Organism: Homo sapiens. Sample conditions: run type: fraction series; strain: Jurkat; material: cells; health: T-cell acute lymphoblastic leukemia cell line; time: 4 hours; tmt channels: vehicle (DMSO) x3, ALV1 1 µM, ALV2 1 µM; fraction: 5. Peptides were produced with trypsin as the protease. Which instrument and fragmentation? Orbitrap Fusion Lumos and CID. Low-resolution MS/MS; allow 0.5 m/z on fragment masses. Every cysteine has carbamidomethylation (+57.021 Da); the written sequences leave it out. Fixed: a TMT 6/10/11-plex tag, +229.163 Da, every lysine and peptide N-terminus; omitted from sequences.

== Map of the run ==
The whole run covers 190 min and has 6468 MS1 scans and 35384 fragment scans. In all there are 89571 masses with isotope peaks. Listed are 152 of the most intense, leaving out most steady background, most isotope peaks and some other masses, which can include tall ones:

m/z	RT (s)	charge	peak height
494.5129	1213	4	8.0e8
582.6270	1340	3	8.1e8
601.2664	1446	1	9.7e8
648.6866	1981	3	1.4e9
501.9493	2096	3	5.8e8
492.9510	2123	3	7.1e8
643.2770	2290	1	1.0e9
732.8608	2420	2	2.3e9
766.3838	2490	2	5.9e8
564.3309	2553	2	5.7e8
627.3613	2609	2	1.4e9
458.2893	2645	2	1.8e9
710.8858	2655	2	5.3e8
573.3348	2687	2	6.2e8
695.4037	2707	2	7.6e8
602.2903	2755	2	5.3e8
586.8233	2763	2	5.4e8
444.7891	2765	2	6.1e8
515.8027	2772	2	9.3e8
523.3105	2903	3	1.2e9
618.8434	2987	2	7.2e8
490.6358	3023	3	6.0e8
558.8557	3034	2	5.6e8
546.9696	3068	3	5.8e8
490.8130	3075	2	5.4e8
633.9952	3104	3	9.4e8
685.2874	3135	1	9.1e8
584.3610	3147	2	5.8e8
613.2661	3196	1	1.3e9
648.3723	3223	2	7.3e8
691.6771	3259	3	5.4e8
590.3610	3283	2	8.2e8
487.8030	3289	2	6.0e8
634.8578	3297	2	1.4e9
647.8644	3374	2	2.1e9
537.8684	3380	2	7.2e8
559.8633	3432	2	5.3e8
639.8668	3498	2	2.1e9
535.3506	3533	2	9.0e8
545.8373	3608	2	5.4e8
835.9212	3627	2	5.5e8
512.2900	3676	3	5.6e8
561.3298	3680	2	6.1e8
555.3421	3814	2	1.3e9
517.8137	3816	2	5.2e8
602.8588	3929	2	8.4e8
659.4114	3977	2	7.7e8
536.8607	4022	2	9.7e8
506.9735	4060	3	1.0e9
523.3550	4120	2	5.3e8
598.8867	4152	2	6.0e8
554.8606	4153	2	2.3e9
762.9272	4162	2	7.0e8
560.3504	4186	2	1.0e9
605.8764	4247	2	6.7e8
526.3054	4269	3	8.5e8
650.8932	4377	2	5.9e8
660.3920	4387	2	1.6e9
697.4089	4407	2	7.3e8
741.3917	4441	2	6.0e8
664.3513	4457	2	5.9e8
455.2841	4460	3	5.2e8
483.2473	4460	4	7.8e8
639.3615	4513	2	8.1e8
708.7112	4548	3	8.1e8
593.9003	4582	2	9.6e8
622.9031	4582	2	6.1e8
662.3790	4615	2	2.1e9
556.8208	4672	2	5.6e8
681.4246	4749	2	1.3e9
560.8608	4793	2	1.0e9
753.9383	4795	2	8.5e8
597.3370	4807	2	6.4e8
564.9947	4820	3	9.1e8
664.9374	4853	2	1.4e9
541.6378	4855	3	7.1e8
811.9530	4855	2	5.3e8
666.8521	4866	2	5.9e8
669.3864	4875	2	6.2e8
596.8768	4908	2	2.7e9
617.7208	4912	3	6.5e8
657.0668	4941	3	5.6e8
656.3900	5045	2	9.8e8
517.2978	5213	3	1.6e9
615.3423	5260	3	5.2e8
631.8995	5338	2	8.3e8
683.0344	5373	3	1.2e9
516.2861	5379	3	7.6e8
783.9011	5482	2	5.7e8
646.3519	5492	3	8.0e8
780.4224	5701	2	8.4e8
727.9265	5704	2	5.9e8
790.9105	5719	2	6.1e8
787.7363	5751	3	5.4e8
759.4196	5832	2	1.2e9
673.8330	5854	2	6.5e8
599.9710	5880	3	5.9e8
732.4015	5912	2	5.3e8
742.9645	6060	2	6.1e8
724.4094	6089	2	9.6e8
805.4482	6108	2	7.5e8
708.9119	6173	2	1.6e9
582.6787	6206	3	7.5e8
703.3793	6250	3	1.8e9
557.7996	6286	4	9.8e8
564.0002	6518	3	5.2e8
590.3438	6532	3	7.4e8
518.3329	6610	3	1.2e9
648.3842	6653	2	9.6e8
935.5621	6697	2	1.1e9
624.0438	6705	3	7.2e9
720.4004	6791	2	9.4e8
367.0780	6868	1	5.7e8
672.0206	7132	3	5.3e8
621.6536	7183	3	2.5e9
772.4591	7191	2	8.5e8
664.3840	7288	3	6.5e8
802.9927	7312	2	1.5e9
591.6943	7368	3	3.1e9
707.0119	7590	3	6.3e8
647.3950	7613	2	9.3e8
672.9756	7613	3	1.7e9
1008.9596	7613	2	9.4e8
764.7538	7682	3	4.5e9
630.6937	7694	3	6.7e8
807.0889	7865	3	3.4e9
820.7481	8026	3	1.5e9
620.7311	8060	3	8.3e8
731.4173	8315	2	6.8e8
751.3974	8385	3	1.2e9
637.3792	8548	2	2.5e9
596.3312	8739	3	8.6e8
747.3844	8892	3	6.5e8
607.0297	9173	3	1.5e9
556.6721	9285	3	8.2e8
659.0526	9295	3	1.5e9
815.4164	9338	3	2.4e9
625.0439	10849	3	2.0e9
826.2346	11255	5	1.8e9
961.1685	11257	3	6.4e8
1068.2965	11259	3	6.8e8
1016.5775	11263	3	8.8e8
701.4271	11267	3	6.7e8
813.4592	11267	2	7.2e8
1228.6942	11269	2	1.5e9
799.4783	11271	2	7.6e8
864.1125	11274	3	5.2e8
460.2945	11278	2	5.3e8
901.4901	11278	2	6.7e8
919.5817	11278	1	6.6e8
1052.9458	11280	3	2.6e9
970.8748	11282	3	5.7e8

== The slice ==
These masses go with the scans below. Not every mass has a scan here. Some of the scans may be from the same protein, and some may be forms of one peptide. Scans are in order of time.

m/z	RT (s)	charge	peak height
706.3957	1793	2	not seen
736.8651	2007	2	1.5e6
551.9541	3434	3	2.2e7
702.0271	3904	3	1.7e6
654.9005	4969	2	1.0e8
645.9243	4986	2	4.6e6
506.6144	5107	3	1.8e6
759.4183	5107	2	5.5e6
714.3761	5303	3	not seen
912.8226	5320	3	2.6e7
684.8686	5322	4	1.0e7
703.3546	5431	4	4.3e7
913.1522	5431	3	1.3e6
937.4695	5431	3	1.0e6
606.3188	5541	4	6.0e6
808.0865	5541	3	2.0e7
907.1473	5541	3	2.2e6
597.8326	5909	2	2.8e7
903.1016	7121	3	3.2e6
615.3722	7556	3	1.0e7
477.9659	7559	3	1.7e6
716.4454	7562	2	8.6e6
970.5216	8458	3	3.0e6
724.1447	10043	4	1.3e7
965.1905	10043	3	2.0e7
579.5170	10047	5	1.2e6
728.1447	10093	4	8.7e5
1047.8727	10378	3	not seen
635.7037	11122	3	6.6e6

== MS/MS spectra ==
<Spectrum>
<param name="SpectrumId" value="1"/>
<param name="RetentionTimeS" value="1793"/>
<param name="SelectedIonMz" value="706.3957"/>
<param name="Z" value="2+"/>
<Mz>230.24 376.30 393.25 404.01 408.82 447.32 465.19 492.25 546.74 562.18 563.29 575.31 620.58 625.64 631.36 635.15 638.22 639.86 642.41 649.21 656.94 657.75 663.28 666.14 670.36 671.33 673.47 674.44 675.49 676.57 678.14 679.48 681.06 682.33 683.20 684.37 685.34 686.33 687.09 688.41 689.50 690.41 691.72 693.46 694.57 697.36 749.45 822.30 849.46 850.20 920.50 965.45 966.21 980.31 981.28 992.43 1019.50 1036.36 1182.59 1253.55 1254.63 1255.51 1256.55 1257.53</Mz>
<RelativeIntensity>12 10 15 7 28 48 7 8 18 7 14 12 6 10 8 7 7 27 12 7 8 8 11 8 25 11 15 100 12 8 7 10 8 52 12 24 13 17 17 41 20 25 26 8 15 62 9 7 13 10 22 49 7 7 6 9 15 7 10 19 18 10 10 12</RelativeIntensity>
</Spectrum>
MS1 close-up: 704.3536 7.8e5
Explained peaks: 376.30 is y(1), 393.25 is b(1), 447.32 is y(2), 492.25 is b(2), 563.29 is b(3), 663.28 is y(4), 697.36 is p-H2O 2+, 749.45 is b(5), 849.46 is y(6), 920.50 is y(7), 965.45 is b(7), 1019.50 is y(8) or b(8)-NH3
Suggested sequence: YVAGETN(+0.98)AK
Estimated confidence: 0.99
Other possibilities: -

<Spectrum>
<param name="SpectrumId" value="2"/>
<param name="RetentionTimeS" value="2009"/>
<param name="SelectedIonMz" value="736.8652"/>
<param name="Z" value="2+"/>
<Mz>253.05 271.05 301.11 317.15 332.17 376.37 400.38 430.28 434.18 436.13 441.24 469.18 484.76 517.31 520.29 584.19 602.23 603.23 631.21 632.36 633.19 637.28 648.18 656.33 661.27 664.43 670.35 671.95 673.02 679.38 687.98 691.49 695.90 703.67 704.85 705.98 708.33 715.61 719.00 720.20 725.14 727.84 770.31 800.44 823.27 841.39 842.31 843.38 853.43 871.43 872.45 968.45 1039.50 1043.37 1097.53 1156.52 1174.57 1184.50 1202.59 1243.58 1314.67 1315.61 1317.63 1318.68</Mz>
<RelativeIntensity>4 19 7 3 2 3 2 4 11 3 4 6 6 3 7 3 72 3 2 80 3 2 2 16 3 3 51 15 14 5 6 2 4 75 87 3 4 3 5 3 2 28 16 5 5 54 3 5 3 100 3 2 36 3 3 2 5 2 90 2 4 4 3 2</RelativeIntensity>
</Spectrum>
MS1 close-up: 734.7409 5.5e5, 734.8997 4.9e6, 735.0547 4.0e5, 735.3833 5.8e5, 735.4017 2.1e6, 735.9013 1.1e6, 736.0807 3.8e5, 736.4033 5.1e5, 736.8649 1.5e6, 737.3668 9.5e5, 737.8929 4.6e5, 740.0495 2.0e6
Explained peaks: 253.05 is y(2)-H2O, 271.05 is y(2), 317.15 is b(1), 430.28 is b(2), 434.18 is y(3), 517.31 is b(3), 584.19 is y(5)-H2O, 602.23 is y(5), 603.23 is y(5) isotope, 632.36 is b(4), 633.19 is b(4) isotope, 670.35 is b(11) 2+, 727.84 is p-H2O 2+, 770.31 is y(7), 800.44 is b(6), 823.27 is y(8)-H2O, 841.39 is y(8), 842.31 is y(8) isotope, 853.43 is b(7)-H2O, 871.43 is b(7), 872.45 is b(7) isotope, 968.45 is b(8), 1039.50 is b(9), 1043.37 is y(10), 1156.52 is y(11), 1174.57 is a(10), 1184.50 is b(10)-H2O, 1202.59 is b(10)
Suggested sequence: SISDAPAPAYHD
Estimated confidence: 0.99
Other possibilities: -

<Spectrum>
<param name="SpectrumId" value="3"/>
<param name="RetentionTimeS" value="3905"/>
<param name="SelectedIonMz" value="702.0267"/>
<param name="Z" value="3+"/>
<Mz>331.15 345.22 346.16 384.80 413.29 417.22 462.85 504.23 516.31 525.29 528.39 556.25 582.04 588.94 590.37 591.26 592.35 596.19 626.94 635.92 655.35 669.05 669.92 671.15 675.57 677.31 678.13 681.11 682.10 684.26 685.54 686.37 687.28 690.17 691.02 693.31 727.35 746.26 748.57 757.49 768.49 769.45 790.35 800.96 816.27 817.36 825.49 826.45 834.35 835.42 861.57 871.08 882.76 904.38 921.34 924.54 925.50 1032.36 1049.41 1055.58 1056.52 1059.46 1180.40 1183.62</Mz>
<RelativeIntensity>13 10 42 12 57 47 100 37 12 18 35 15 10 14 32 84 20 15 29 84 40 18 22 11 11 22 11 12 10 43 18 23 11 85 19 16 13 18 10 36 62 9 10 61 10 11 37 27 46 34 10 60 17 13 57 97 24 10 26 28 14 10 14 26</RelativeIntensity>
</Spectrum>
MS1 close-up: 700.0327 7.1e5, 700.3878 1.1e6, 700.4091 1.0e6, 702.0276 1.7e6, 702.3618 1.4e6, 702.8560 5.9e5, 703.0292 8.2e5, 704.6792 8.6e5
Explained peaks: 331.15 is b(1), 346.16 is y(3), 417.22 is y(4), 504.23 is y(5), 516.31 is y(10)-H2O 2+, 525.29 is y(10) 2+, 528.39 is a(3) or b(8) 2+, 556.25 is b(3), 591.26 is y(6), 626.94 is b(10)-H2O 2+, 635.92 is b(10) 2+, 655.35 is b(4), 669.05 is y(13) 2+, 748.57 is b(12)-H2O 2+, 757.49 is b(12) 2+, 768.49 is b(5), 769.45 is b(5) isotope, 800.96 is b(13) 2+, 817.36 is y(8)-NH3, 825.49 is b(6), 834.35 is y(8), 871.08 is b(15)-H2O 2+, 904.38 is y(9)-NH3, 921.34 is y(9), 924.54 is b(7), 925.50 is b(7) isotope, 1049.41 is y(10), 1055.58 is b(8), 1056.52 is b(8) isotope, 1180.40 is y(11), 1183.62 is b(9)
Suggested sequence: TPQVIGVMQSQN(+0.98)SSAGNR
Estimated confidence: 0.65
Other possibilities: TPQVIGVMQSQ(+0.98)NSSAGNR (0.35)
These differ only in where the modification sits.

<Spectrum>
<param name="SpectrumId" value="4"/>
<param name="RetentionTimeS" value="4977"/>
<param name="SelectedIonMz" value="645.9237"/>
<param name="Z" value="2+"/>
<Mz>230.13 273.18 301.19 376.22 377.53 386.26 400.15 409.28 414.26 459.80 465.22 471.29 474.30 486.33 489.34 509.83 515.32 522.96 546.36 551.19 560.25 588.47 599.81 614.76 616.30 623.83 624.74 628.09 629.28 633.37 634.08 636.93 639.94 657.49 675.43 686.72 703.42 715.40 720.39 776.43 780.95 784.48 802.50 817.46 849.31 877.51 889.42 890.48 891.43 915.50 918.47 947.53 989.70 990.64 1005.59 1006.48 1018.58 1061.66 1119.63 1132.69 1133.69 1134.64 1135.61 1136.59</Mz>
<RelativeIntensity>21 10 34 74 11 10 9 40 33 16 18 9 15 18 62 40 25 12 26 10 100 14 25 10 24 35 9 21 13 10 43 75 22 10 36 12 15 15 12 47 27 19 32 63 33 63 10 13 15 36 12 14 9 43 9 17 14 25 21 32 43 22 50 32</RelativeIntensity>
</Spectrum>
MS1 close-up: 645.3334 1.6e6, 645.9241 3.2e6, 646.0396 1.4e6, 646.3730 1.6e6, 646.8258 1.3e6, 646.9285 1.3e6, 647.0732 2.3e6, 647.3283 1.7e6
Explained peaks: 273.18 is a(1), 301.19 is b(1), 376.22 is y(1), 386.26 is a(2), 414.26 is b(2), 471.29 is y(2)-H2O, 489.34 is y(2), 515.32 is b(3), 588.47 is y(3), 616.30 is b(4), 636.93 is p-H2O 2+, 675.43 is y(4), 703.42 is b(5), 776.43 is y(5), 784.48 is b(6)-H2O, 802.50 is b(6), 877.51 is y(6), 915.50 is b(7), 990.64 is y(7)
Suggested sequence: ALTTSVLK
Estimated confidence: 0.99
Other possibilities: -

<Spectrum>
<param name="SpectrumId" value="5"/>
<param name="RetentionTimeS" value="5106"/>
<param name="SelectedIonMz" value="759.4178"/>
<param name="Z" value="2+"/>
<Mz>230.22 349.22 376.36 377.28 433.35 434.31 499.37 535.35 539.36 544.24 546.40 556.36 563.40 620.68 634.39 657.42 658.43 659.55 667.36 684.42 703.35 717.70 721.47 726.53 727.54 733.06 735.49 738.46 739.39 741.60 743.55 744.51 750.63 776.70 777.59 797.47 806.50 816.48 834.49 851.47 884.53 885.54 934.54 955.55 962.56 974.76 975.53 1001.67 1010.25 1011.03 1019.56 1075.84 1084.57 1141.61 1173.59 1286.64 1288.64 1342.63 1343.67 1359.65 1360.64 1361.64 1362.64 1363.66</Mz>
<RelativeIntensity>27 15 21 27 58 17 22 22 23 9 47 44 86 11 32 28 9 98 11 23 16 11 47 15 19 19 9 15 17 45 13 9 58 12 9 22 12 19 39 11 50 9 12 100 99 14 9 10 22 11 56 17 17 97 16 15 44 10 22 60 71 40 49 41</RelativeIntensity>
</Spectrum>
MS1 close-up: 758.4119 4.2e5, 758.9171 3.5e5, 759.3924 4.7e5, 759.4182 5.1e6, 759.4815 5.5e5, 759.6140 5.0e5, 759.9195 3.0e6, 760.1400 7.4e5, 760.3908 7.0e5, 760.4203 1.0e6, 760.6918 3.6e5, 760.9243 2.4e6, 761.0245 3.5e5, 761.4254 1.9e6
Explained peaks: 349.22 is a(1), 377.28 is b(1), 434.31 is b(2), 499.37 is y(5), 535.35 is a(3), 539.36 is y(6)-NH3, 556.36 is y(6), 563.40 is b(3), 634.39 is b(4), 667.36 is y(7)-NH3, 684.42 is y(7), 703.35 is b(5)-H2O, 721.47 is b(5), 750.63 is p-H2O 2+, 797.47 is y(8), 806.50 is a(6), 816.48 is b(6)-H2O, 834.49 is b(6), 884.53 is y(9), 885.54 is y(9) isotope, 934.54 is a(7), 955.55 is y(10), 962.56 is b(7), 1019.56 is b(8), 1084.57 is y(11), 1141.61 is y(12), 1173.59 is b(10), 1286.64 is b(11), 1343.67 is b(12)
Suggested sequence: FGEASLQGPGLGR
Estimated confidence: 0.99
Other possibilities: -

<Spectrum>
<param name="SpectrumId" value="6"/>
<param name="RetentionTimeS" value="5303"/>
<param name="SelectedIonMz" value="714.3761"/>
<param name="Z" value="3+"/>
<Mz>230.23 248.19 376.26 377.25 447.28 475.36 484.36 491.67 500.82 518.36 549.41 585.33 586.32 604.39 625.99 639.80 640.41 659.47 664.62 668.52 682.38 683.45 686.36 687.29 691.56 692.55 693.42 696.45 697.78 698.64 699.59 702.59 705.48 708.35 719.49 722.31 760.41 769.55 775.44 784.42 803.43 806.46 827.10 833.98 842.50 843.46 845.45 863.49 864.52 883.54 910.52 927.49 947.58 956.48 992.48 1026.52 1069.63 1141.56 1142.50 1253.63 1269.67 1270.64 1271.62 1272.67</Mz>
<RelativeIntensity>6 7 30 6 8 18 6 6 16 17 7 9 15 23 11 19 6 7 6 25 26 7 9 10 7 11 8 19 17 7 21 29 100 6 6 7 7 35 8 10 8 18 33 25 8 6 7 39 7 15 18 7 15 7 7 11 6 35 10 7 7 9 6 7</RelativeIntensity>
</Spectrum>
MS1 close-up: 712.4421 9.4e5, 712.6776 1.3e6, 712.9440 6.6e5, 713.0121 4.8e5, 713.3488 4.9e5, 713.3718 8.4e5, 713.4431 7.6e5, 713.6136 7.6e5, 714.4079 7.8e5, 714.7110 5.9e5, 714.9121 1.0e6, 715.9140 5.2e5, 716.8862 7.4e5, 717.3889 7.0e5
Explained peaks: no ion series assigned
Suggested sequence: unknown

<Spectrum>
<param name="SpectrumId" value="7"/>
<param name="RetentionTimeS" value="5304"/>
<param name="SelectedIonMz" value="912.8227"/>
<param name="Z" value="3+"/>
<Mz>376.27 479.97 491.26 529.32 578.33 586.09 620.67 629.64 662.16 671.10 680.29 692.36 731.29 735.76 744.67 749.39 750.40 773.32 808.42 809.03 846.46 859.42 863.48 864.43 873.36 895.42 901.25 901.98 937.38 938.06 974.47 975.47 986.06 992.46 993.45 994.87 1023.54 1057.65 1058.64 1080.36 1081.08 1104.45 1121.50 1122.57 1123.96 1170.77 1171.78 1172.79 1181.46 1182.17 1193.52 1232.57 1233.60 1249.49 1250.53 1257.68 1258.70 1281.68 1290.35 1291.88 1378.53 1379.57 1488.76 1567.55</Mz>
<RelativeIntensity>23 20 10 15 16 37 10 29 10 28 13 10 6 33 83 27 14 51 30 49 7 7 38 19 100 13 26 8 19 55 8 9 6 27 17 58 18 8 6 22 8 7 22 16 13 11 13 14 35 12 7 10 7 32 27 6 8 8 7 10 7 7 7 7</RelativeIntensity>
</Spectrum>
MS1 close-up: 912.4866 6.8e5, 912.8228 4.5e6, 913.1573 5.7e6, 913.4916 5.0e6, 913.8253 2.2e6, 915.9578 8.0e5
Explained peaks: 376.27 is y(1), 479.97 is b(4) 2+, 491.26 is y(2), 529.32 is b(5) 2+, 578.33 is y(3), 586.09 is b(6) 2+, 629.64 is b(7) 2+, 692.36 is y(4), 744.67 is b(9) 2+, 749.39 is y(5), 750.40 is y(5) isotope, 773.32 is b(10) 2+, 808.42 is b(11) 2+, 846.46 is y(6)-NH3, 863.48 is y(6), 864.43 is y(6) isotope, 873.36 is b(12) 2+, 937.38 is b(13) 2+, 974.47 is y(7)-H2O, 975.47 is y(7)-NH3, 992.46 is y(7), 993.45 is y(7) isotope, 994.87 is b(14) 2+, 1023.54 is b(15) 2+, 1057.65 is b(5), 1058.64 is b(5) isotope, 1080.36 is b(16) 2+, 1104.45 is y(8)-NH3, 1121.50 is y(8), 1122.57 is y(8) isotope, 1123.96 is b(17) 2+, 1170.77 is b(6), 1181.46 is b(18) 2+, 1232.57 is y(10)-NH3, 1233.60 is y(10)-NH3 isotope, 1249.49 is y(10), 1250.53 is y(10) isotope, 1257.68 is b(7), 1378.53 is y(11), 1379.57 is y(11) isotope
Suggested sequence: KLEEVLSTEGAEENGNSDK
Estimated confidence: 0.99
Other possibilities: -

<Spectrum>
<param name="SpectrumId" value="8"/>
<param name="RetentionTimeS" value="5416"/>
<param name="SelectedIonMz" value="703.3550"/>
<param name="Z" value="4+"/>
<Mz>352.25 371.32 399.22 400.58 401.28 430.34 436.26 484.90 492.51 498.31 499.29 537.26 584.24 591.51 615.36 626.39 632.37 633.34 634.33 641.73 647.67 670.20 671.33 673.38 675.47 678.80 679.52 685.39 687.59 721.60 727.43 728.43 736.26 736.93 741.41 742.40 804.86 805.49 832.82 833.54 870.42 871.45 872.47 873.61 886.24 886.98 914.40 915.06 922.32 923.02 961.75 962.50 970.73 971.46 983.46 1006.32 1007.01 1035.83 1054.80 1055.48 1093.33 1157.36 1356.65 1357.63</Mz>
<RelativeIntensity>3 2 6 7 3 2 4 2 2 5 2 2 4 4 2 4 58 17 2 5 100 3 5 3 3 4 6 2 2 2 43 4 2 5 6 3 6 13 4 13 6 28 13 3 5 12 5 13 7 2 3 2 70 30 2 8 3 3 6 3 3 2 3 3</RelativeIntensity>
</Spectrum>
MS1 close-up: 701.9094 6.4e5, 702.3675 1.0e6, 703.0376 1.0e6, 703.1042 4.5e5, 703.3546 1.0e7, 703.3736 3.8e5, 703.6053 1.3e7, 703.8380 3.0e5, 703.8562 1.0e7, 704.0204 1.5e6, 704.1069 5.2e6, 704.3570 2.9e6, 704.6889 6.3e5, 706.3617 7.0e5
Relative to scan 2, this peptide measures about 1337.68 Da heavier. Recurring here: scan 2's b(2), b(4) and b(7).
Explained peaks: 399.22 is y(3), 430.34 is b(2), 498.31 is y(4), 626.39 is y(5), 632.37 is b(4), 633.34 is b(4) isotope, 647.67 is y(16) 3+, 678.80 is y(11) 2+, 685.39 is b(5)-H2O, 727.43 is y(19) 3+ or y(12)-H2O 2+, 741.41 is y(6), 742.40 is y(6) isotope, 804.86 is y(13) 2+, 870.42 is y(7), 871.45 is b(7), 872.47 is b(7) isotope, 914.40 is b(15) 2+, 970.73 is y(16) 2+, 971.46 is b(16) 2+, 983.46 is y(8), 1356.65 is y(11)
Suggested sequence: SISDAPAPAYHDPLYLEDQVSHR
Estimated confidence: 0.99
Other possibilities: -

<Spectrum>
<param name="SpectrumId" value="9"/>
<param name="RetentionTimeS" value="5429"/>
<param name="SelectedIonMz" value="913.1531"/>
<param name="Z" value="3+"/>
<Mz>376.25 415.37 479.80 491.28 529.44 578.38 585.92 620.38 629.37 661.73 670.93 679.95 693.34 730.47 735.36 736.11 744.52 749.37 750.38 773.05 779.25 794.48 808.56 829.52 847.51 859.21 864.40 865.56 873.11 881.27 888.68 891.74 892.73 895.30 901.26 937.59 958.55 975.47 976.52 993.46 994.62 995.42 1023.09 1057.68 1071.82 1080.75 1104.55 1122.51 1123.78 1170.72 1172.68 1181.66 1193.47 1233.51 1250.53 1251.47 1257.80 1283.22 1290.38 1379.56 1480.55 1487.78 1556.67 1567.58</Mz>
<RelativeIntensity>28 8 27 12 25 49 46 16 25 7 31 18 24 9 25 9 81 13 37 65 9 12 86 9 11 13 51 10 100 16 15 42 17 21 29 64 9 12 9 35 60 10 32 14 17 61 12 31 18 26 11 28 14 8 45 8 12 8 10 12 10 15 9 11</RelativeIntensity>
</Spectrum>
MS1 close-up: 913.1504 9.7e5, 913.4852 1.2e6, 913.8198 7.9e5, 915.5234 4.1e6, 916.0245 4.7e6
Compared with scan 7, this peptide measures about 0.99 Da heavier. Shared peaks include that scan's b(13) 2+, b(14) 2+, b(15) 2+, b(16) 2+, b(18) 2+, y(1), y(2) and y(3).
Explained peaks: 376.25 is y(1), 415.37 is b(3) 2+, 479.80 is b(4) 2+, 491.28 is y(2), 529.44 is b(5) 2+, 578.38 is y(3), 585.92 is b(6) 2+, 629.37 is b(7) 2+, 679.95 is b(8) 2+, 693.34 is y(4), 744.52 is b(9) 2+, 750.38 is y(5), 773.05 is b(10) 2+, 808.56 is b(11) 2+, 829.52 is b(3), 864.40 is y(6), 865.56 is y(6) isotope, 873.11 is b(12) 2+, 937.59 is b(13) 2+, 958.55 is b(4), 975.47 is y(7)-H2O, 976.52 is y(7)-H2O isotope, 993.46 is y(7), 994.62 is b(14) 2+, 1023.09 is b(15) 2+, 1057.68 is b(5), 1080.75 is b(16) 2+, 1104.55 is y(8)-H2O, 1122.51 is y(8), 1170.72 is b(6), 1172.68 is b(18)-H2O 2+, 1181.66 is b(18) 2+, 1193.47 is y(9), 1233.51 is y(10)-NH3, 1250.53 is y(10), 1251.47 is y(10) isotope, 1257.80 is b(7), 1379.56 is y(11), 1480.55 is y(12), 1487.78 is b(9), 1567.58 is y(13)
Suggested sequence: KLEEVLSTEGAEENGN(+0.98)SDK
Estimated confidence: 0.99
Other possibilities: -

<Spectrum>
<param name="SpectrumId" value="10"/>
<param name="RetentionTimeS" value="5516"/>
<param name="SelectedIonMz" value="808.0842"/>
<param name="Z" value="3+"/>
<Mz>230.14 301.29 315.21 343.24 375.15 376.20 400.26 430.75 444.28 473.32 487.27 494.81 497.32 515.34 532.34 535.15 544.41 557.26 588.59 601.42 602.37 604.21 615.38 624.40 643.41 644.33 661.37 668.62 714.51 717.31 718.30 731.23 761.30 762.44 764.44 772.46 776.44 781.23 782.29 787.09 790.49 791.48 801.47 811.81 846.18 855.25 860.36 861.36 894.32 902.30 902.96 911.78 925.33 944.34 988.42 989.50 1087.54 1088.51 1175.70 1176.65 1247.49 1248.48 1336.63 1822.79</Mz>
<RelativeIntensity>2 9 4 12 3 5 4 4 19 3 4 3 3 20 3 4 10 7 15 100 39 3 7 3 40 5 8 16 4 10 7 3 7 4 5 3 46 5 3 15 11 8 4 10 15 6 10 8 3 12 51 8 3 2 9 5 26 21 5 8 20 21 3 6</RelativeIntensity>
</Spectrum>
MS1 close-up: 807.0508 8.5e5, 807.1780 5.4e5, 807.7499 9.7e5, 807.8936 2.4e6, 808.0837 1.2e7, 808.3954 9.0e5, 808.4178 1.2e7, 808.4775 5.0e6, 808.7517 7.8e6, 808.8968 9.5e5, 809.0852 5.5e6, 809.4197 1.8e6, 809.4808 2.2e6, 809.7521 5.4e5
Explained peaks: 301.29 is y(3) 2+, 376.20 is y(1), 487.27 is y(2)-NH3, 535.15 is b(8)-H2O 2+, 544.41 is b(8) 2+, 588.59 is y(8) 2+, 601.42 is y(3), 602.37 is y(3) isotope, 615.38 is b(9)-H2O 2+, 624.40 is b(9) 2+, 668.62 is y(9) 2+, 714.51 is y(4), 761.30 is b(5), 762.44 is b(5) isotope, 801.47 is y(5), 811.81 is b(12) 2+, 860.36 is b(6), 902.30 is b(14)-H2O 2+, 911.78 is b(14) 2+, 988.42 is b(7), 989.50 is b(7) isotope, 1087.54 is b(8), 1088.51 is b(8) isotope, 1175.70 is y(8), 1247.49 is b(9)
Suggested sequence: EADTDVQVCPNYSIPQK
Estimated confidence: 0.99
Other possibilities: -

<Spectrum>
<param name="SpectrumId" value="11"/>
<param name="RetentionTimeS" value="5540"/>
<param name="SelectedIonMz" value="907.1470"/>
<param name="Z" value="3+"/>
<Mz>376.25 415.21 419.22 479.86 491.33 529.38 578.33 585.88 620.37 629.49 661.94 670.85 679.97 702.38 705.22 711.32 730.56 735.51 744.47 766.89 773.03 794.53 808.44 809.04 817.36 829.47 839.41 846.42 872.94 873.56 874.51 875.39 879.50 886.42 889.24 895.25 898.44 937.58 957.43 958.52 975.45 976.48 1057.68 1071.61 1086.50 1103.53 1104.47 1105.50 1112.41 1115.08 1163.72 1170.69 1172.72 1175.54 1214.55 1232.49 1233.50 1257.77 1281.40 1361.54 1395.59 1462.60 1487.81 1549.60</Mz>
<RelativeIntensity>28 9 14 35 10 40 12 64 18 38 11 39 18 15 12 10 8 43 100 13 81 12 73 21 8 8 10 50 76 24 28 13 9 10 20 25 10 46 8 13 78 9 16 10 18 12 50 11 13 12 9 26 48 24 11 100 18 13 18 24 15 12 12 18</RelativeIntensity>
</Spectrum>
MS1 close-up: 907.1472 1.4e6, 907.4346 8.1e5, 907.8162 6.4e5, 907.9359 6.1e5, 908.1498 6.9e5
Explained peaks: 376.25 is y(1), 415.21 is b(3) 2+, 479.86 is b(4) 2+, 491.33 is y(2), 529.38 is b(5) 2+, 578.33 is y(3), 585.88 is b(6) 2+, 629.49 is b(7) 2+, 679.97 is b(8) 2+, 735.51 is b(9)-H2O 2+, 744.47 is b(9) 2+, 773.03 is b(10) 2+, 808.44 is b(11) 2+, 829.47 is b(3), 846.42 is y(6), 872.94 is b(12) 2+, 937.58 is b(13) 2+, 957.43 is y(7)-H2O, 958.52 is b(4), 975.45 is y(7), 976.48 is y(7) isotope, 1057.68 is b(5), 1071.61 is b(16) 2+, 1086.50 is y(8)-H2O, 1104.47 is y(8), 1105.50 is y(8) isotope, 1115.08 is b(17) 2+, 1163.72 is b(18)-H2O 2+, 1170.69 is b(6), 1172.72 is b(18) 2+, 1175.54 is y(9), 1214.55 is y(10)-H2O, 1232.49 is y(10), 1233.50 is y(10) isotope, 1257.77 is b(7), 1361.54 is y(11), 1462.60 is y(12), 1487.81 is b(9), 1549.60 is y(13)
Suggested sequence: KLEEVLSTEGAEEN(-17.03)GNSDK
Estimated confidence: 0.35
Other possibilities: KLEEVLSTEGAEENGN(-17.03)SDK (0.35); something unlisted (0.30)
These differ only in where the modification sits.

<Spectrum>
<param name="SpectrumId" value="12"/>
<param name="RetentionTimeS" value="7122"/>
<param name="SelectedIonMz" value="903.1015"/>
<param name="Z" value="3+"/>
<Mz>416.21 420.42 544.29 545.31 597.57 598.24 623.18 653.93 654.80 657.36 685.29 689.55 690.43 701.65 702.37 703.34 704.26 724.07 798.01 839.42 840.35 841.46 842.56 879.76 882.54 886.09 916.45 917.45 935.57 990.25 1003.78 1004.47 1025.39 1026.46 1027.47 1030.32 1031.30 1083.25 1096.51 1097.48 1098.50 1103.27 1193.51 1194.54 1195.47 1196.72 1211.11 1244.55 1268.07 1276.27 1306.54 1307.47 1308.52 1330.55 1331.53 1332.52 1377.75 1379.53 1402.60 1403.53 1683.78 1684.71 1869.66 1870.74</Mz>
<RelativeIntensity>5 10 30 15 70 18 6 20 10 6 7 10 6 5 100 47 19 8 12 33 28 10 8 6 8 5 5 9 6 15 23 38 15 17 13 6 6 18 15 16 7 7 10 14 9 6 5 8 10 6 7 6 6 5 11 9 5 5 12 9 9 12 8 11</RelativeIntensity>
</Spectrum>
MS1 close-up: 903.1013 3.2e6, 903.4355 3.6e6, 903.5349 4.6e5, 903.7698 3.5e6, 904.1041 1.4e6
Explained peaks: 416.21 is b(2), 420.42 is y(7) 2+, 544.29 is b(3), 598.24 is y(15) 3+, 653.93 is b(9) 2+, 685.29 is y(6)-NH3, 689.55 is b(10) 2+, 701.65 is y(12) 2+, 702.37 is y(6), 703.34 is y(6) isotope, 724.07 is b(11)-H2O 2+, 839.42 is y(7), 916.45 is b(6), 1003.78 is b(15) 2+, 1025.39 is y(8), 1030.32 is b(7), 1096.51 is y(9), 1193.51 is b(8), 1306.54 is b(9), 1307.47 is b(9) isotope, 1330.55 is y(11), 1377.75 is b(10)
Suggested sequence: SVQPCDNYIASFAWHPTSQNR
Estimated confidence: 0.99
Other possibilities: -

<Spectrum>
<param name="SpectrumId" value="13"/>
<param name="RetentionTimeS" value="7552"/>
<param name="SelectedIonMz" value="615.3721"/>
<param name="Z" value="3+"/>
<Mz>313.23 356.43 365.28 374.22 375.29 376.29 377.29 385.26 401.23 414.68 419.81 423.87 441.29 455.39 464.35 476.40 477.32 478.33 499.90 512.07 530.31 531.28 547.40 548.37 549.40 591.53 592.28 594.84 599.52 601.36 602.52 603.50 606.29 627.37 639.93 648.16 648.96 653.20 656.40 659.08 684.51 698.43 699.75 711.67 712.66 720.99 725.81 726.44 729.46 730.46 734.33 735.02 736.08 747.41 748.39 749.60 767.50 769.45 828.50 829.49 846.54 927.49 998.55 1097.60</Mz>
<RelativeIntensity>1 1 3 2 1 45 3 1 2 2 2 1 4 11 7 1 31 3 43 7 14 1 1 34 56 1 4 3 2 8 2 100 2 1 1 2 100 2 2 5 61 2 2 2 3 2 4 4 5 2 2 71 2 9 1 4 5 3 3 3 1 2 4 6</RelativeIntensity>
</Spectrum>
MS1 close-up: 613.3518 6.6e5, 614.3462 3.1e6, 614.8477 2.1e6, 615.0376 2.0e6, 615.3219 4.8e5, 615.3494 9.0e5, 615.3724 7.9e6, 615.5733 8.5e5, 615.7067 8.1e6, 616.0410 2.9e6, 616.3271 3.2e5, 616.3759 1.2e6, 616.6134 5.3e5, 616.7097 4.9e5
Explained peaks: 376.29 is y(1), 377.29 is y(1) isotope, 419.81 is b(7)-H2O 2+, 455.39 is b(8)-H2O 2+, 464.35 is b(8) 2+, 477.32 is y(2), 478.33 is y(2) isotope, 499.90 is b(9) 2+, 530.31 is y(3)-H2O, 531.28 is y(3)-H2O isotope, 548.37 is y(3), 549.40 is b(10) 2+, 601.36 is y(4)-H2O, 602.52 is y(4)-H2O isotope, 648.96 is b(12) 2+, 684.51 is b(13) 2+, 729.46 is y(5)-H2O, 730.46 is y(5)-H2O isotope, 735.02 is b(14) 2+, 747.41 is y(5), 748.39 is y(5) isotope, 769.45 is b(6), 828.50 is y(6)-H2O, 927.49 is b(8), 998.55 is b(9), 1097.60 is b(10)
Suggested sequence: GLNIAASAAVQAATK
Estimated confidence: 0.99
Other possibilities: -

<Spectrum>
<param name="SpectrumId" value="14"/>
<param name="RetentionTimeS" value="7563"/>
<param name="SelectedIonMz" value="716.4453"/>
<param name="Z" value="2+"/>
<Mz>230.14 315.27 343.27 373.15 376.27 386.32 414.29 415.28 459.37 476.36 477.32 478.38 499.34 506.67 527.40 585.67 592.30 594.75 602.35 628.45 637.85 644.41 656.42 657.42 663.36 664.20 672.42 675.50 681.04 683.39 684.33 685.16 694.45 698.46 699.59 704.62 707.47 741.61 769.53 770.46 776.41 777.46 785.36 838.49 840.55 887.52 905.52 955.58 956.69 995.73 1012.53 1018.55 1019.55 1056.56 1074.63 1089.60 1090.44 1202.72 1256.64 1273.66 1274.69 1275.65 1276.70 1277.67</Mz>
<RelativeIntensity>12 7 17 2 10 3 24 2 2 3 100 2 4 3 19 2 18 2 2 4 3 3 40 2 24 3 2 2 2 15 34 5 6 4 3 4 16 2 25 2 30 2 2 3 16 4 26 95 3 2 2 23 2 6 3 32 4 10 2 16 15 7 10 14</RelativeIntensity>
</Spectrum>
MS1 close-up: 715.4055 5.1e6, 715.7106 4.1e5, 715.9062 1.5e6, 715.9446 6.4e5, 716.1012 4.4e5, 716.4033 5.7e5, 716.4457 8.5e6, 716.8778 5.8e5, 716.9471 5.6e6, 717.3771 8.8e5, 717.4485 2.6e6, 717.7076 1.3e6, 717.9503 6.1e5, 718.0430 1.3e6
Explained peaks: 315.27 is a(1), 343.27 is b(1), 376.27 is y(1), 386.32 is a(2), 414.29 is b(2), 415.28 is b(2) isotope, 477.32 is y(2), 478.38 is y(2) isotope, 499.34 is a(3), 527.40 is b(3), 592.30 is y(3), 628.45 is a(4), 656.42 is b(4), 657.42 is b(4) isotope, 663.36 is y(4), 664.20 is y(4) isotope, 707.47 is p-H2O 2+, 769.53 is b(5), 770.46 is b(5) isotope, 776.41 is y(5), 777.46 is y(5) isotope, 840.55 is b(6), 887.52 is y(6)-H2O, 905.52 is y(6), 955.58 is b(7), 956.69 is b(7) isotope, 1018.55 is y(7), 1019.55 is y(7) isotope, 1056.56 is b(8), 1089.60 is y(8), 1090.44 is y(8) isotope
Suggested sequence: LALELADTK
Estimated confidence: 0.99
Other possibilities: -

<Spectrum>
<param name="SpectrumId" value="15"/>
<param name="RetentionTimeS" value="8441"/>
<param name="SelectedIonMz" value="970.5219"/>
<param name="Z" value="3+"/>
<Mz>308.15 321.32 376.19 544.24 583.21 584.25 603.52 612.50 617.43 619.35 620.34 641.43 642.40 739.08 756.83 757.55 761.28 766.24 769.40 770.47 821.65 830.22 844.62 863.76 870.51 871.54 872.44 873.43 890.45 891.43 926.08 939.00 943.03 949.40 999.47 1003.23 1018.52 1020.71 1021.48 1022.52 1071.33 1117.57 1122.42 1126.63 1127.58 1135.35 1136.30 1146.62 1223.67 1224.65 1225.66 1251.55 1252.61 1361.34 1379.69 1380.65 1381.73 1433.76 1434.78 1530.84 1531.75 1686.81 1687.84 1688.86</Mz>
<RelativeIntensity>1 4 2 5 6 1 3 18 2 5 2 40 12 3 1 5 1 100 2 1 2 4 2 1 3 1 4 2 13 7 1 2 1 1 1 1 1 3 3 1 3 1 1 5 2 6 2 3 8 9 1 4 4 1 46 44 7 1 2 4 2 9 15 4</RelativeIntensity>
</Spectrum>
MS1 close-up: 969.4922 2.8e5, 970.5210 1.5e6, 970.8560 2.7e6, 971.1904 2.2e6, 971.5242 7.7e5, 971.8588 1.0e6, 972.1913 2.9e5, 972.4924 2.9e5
Explained peaks: 321.32 is y(4) 2+, 544.24 is y(3), 612.50 is y(9) 2+, 619.35 is b(3), 620.34 is b(3) isotope, 641.43 is y(4), 642.40 is y(4) isotope, 739.08 is b(11) 2+, 766.24 is y(12) 2+, 830.22 is y(13) 2+, 870.51 is y(6), 871.54 is y(6) isotope, 1020.71 is b(16) 2+, 1126.63 is y(8), 1127.58 is y(8) isotope, 1135.35 is b(18) 2+, 1223.67 is y(9), 1251.55 is b(9), 1379.69 is b(10), 1380.65 is b(10) isotope, 1530.84 is y(12), 1531.75 is y(12) isotope, 1686.81 is b(13)
Suggested sequence: FELPM(+15.99)GTTEQPPLPQQTQPPAK
Estimated confidence: 0.99
Other possibilities: -

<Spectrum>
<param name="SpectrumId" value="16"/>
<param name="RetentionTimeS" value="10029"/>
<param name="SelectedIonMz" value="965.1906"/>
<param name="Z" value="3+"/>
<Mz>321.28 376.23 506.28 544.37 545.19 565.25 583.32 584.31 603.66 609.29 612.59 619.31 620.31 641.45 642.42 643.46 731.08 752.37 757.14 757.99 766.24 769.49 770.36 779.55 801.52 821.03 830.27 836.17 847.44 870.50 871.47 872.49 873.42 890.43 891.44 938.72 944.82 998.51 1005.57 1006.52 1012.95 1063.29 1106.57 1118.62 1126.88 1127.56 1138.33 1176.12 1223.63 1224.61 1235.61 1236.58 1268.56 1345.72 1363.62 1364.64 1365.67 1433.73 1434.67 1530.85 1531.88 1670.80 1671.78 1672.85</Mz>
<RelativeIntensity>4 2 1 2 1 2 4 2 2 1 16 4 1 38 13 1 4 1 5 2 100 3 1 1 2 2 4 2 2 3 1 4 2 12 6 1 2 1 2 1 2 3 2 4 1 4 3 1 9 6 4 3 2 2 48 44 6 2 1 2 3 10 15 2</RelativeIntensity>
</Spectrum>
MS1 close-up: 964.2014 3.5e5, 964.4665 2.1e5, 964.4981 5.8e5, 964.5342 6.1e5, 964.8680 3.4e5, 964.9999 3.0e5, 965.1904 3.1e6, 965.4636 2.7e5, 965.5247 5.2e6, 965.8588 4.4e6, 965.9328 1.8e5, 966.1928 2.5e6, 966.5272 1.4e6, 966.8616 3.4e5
Relative to scan 15, this peptide measures about 15.99 Da lighter. Recurring here: that scan's y(3), y(4), y(4) 2+, y(6), y(9), y(9) 2+, y(12) and y(12) 2+. Moved by the same mass, divided by the ion's charge: that scan's b(9) to 1235.61, b(10) to 1363.62, b(11) 2+ to 731.08, b(13) to 1670.80, b(16) 2+ to 1012.95.
Explained peaks: 321.28 is y(4) 2+, 376.23 is y(1), 506.28 is b(2), 544.37 is y(3), 612.59 is y(9) 2+, 619.31 is b(3), 620.31 is b(3) isotope, 641.45 is y(4), 642.42 is y(4) isotope, 731.08 is b(11) 2+, 766.24 is y(12) 2+, 769.49 is y(5), 770.36 is y(5) isotope, 847.44 is b(5), 870.50 is y(6), 871.47 is y(6) isotope, 1005.57 is b(7), 1006.52 is b(7) isotope, 1012.95 is b(16) 2+, 1063.29 is b(17) 2+, 1106.57 is b(8), 1127.56 is b(18) 2+, 1138.33 is y(19) 2+, 1223.63 is y(9), 1224.61 is y(9) isotope, 1235.61 is b(9), 1236.58 is b(9) isotope, 1363.62 is b(10), 1364.64 is b(10) isotope, 1530.85 is y(12), 1531.88 is y(12) isotope, 1670.80 is b(13)
Suggested sequence: FELPMGTTEQPPLPQQTQPPAK
Estimated confidence: 0.99
Other possibilities: -

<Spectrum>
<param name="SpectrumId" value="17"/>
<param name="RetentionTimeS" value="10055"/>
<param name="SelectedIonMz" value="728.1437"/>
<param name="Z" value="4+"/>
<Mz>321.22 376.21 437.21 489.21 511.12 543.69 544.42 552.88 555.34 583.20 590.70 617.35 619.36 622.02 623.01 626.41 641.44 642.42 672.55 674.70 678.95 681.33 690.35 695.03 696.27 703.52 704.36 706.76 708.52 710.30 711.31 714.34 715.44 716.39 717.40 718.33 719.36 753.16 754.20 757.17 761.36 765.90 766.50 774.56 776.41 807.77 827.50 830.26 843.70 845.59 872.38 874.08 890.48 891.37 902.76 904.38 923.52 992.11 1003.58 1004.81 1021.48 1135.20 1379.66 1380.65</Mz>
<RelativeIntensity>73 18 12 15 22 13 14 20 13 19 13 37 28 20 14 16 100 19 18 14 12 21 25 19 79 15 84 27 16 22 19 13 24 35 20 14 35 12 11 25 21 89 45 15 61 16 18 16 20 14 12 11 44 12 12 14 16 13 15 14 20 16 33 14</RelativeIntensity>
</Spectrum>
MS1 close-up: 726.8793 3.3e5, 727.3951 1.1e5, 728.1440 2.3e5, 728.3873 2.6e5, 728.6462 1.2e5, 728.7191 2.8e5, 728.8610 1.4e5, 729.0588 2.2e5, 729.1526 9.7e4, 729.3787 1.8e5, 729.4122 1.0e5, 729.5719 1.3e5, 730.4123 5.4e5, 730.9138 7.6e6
Same neutral mass as scan 15, at another charge, but 27 min later. The peaks in common include that scan's b(3), b(10), b(18) 2+, y(3), y(4), y(4) 2+, y(12) 2+ and y(13) 2+.
Explained peaks: 321.22 is y(4) 2+, 376.21 is y(1), 544.42 is y(3), 619.36 is b(3), 641.44 is y(4), 642.42 is y(4) isotope, 716.39 is b(4), 765.90 is y(12) 2+, 830.26 is y(13) 2+, 1003.58 is b(7)-H2O, 1021.48 is b(7), 1135.20 is b(18) 2+, 1379.66 is b(10), 1380.65 is b(10) isotope
Suggested sequence: FELPM(+15.99)GTTEQPPLPQQTQPPAK
Estimated confidence: 0.90
Other possibilities: -

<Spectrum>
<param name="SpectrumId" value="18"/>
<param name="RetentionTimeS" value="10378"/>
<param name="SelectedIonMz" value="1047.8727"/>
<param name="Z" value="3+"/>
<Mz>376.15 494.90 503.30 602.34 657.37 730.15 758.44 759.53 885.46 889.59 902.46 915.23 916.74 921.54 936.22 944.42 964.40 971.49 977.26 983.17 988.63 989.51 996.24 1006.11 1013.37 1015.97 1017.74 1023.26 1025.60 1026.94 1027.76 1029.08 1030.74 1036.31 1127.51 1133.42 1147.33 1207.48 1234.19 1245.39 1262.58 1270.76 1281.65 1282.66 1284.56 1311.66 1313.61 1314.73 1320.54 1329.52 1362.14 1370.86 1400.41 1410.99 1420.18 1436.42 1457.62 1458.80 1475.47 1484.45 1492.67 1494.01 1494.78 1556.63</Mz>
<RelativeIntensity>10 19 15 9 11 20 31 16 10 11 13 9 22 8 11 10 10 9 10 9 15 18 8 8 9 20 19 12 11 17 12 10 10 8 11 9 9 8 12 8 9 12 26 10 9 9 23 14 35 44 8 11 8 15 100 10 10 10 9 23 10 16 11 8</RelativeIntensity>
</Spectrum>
Explained peaks: 494.90 is y(6) 2+, 503.30 is b(3), 602.34 is b(4), 758.44 is y(4)-H2O, 759.53 is y(4)-H2O isotope, 885.46 is b(7)-NH3, 889.59 is y(5), 902.46 is b(7), 915.23 is b(15) 2+ or y(14) 2+, 971.49 is b(8)-H2O or y(6)-NH3, 988.63 is y(6), 989.51 is b(8), 1127.51 is b(19) 2+, 1270.76 is y(20) 2+, 1284.56 is a(10), 1313.61 is y(9), 1314.73 is y(9) isotope, 1320.54 is y(21) 2+, 1362.14 is b(21) 2+, 1420.18 is b(22) 2+, 1475.47 is b(23)-H2O 2+, 1484.45 is b(23) 2+, 1556.63 is b(12)
Suggested sequence: TGDVQTASYCMLQGSPLDVLKDER
Estimated confidence: 0.99
Other possibilities: -

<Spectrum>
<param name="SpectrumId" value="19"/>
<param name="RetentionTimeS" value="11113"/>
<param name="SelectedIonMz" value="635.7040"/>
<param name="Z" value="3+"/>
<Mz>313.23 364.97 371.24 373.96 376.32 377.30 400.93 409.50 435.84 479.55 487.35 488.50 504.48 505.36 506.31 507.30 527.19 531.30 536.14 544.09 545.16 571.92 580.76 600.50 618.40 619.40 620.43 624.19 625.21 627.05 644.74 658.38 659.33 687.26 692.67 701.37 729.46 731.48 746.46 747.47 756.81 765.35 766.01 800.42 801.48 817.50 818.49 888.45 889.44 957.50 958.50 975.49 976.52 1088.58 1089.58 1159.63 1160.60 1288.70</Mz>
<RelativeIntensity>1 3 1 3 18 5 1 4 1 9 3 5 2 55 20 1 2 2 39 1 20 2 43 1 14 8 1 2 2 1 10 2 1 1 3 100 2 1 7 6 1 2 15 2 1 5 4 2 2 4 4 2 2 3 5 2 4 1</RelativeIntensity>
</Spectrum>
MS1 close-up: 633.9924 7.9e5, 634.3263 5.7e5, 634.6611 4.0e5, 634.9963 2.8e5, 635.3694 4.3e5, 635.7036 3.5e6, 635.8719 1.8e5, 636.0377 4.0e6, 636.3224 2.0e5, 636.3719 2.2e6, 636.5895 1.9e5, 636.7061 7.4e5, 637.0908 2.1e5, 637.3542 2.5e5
Explained peaks: 373.96 is y(4) 2+, 376.32 is y(1), 377.30 is y(1) isotope, 479.55 is b(7)-H2O 2+, 487.35 is y(2)-H2O, 488.50 is b(7) 2+, 505.36 is y(2), 506.31 is y(2) isotope, 536.14 is b(8)-H2O 2+, 545.16 is b(8) 2+ or b(3), 580.76 is b(9) 2+, 618.40 is y(3), 644.74 is b(10) 2+, 701.37 is b(11) 2+, 746.46 is y(4), 765.35 is b(12) 2+, 817.50 is y(5), 888.45 is b(6), 957.50 is b(7)-H2O, 975.49 is b(7), 1088.58 is b(8), 1159.63 is b(9)
Suggested sequence: IDSLTESIAQLEK
Estimated confidence: 0.99
Other possibilities: -

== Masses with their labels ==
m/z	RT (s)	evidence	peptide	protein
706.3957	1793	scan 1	YVAGETN(+0.98)AK	FAM114A2
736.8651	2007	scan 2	SISDAPAPAYHD	REEP4
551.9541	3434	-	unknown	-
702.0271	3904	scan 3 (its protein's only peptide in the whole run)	TPQVIGVMQSQN(+0.98)SSAGNR (site uncertain)	CPSF4 (rests on one peptide)
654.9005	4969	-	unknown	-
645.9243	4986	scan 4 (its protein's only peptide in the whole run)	ALTTSVLK	CD81 (rests on one peptide)
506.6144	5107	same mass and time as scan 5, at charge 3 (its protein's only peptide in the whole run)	FGEASLQGPGLGR	ZSCAN25 (rests on one peptide)
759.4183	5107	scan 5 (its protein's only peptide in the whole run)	FGEASLQGPGLGR	ZSCAN25 (rests on one peptide)
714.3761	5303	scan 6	unknown	-
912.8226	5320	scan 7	KLEEVLSTEGAEENGNSDK	PPM1G
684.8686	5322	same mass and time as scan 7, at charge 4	KLEEVLSTEGAEENGNSDK	PPM1G
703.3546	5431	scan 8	SISDAPAPAYHDPLYLEDQVSHR	REEP4
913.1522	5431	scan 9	KLEEVLSTEGAEENGN(+0.98)SDK	PPM1G
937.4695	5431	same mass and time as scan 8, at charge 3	SISDAPAPAYHDPLYLEDQVSHR	REEP4
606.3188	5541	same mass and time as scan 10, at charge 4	EADTDVQVCPNYSIPQK	TRMT1L
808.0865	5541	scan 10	EADTDVQVCPNYSIPQK	TRMT1L
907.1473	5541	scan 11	KLEEVLSTEGAEEN(-17.03)GNSDK (only a guess)	PPM1G, if the peptide is right
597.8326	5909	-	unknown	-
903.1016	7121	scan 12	SVQPCDNYIASFAWHPTSQNR	MIOS
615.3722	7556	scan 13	GLNIAASAAVQAATK	REEP4
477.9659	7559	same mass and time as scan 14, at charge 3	LALELADTK	PIBF1
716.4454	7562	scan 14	LALELADTK	PIBF1
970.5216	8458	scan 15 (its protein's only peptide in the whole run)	FELPM(+15.99)GTTEQPPLPQQTQPPAK	CPSF4 (rests on one peptide)
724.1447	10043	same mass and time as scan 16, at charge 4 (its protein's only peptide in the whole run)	FELPMGTTEQPPLPQQTQPPAK	CPSF4 (rests on one peptide)
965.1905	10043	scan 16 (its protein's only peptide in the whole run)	FELPMGTTEQPPLPQQTQPPAK	CPSF4 (rests on one peptide)
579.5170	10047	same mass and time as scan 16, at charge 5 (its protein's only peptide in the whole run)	FELPMGTTEQPPLPQQTQPPAK	CPSF4 (rests on one peptide)
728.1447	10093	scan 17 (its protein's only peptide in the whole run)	FELPM(+15.99)GTTEQPPLPQQTQPPAK	CPSF4 (rests on one peptide)
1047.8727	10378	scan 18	TGDVQTASYCMLQGSPLDVLKDER	MIOS
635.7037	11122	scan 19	IDSLTESIAQLEK	PIBF1

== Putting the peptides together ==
- Scans 2, 8 and 13: 3 peptides of Receptor expression-enhancing protein 4 (REEP4, Q9H6H4). These scans cover residues 125-139 and 158-180 of its 257 residues.
- Scans 3, 15, 16 and 17: 2 peptides of Cleavage and polyadenylation specificity factor subunit 4 (CPSF4, O95639). These scans cover residues 169-190 and 218-235 of its 269 residues.
- Scans 12 and 18: 2 peptides of GATOR2 complex protein MIOS (MIOS, Q9NXC5). These scans cover residues 317-337 and 669-692 of its 875 residues.
- Scans 14 and 19: 2 peptides of Progesterone-induced-blocking factor 1 (PIBF1, Q8WXW3). These scans cover residues 243-251 and 640-652 of its 757 residues.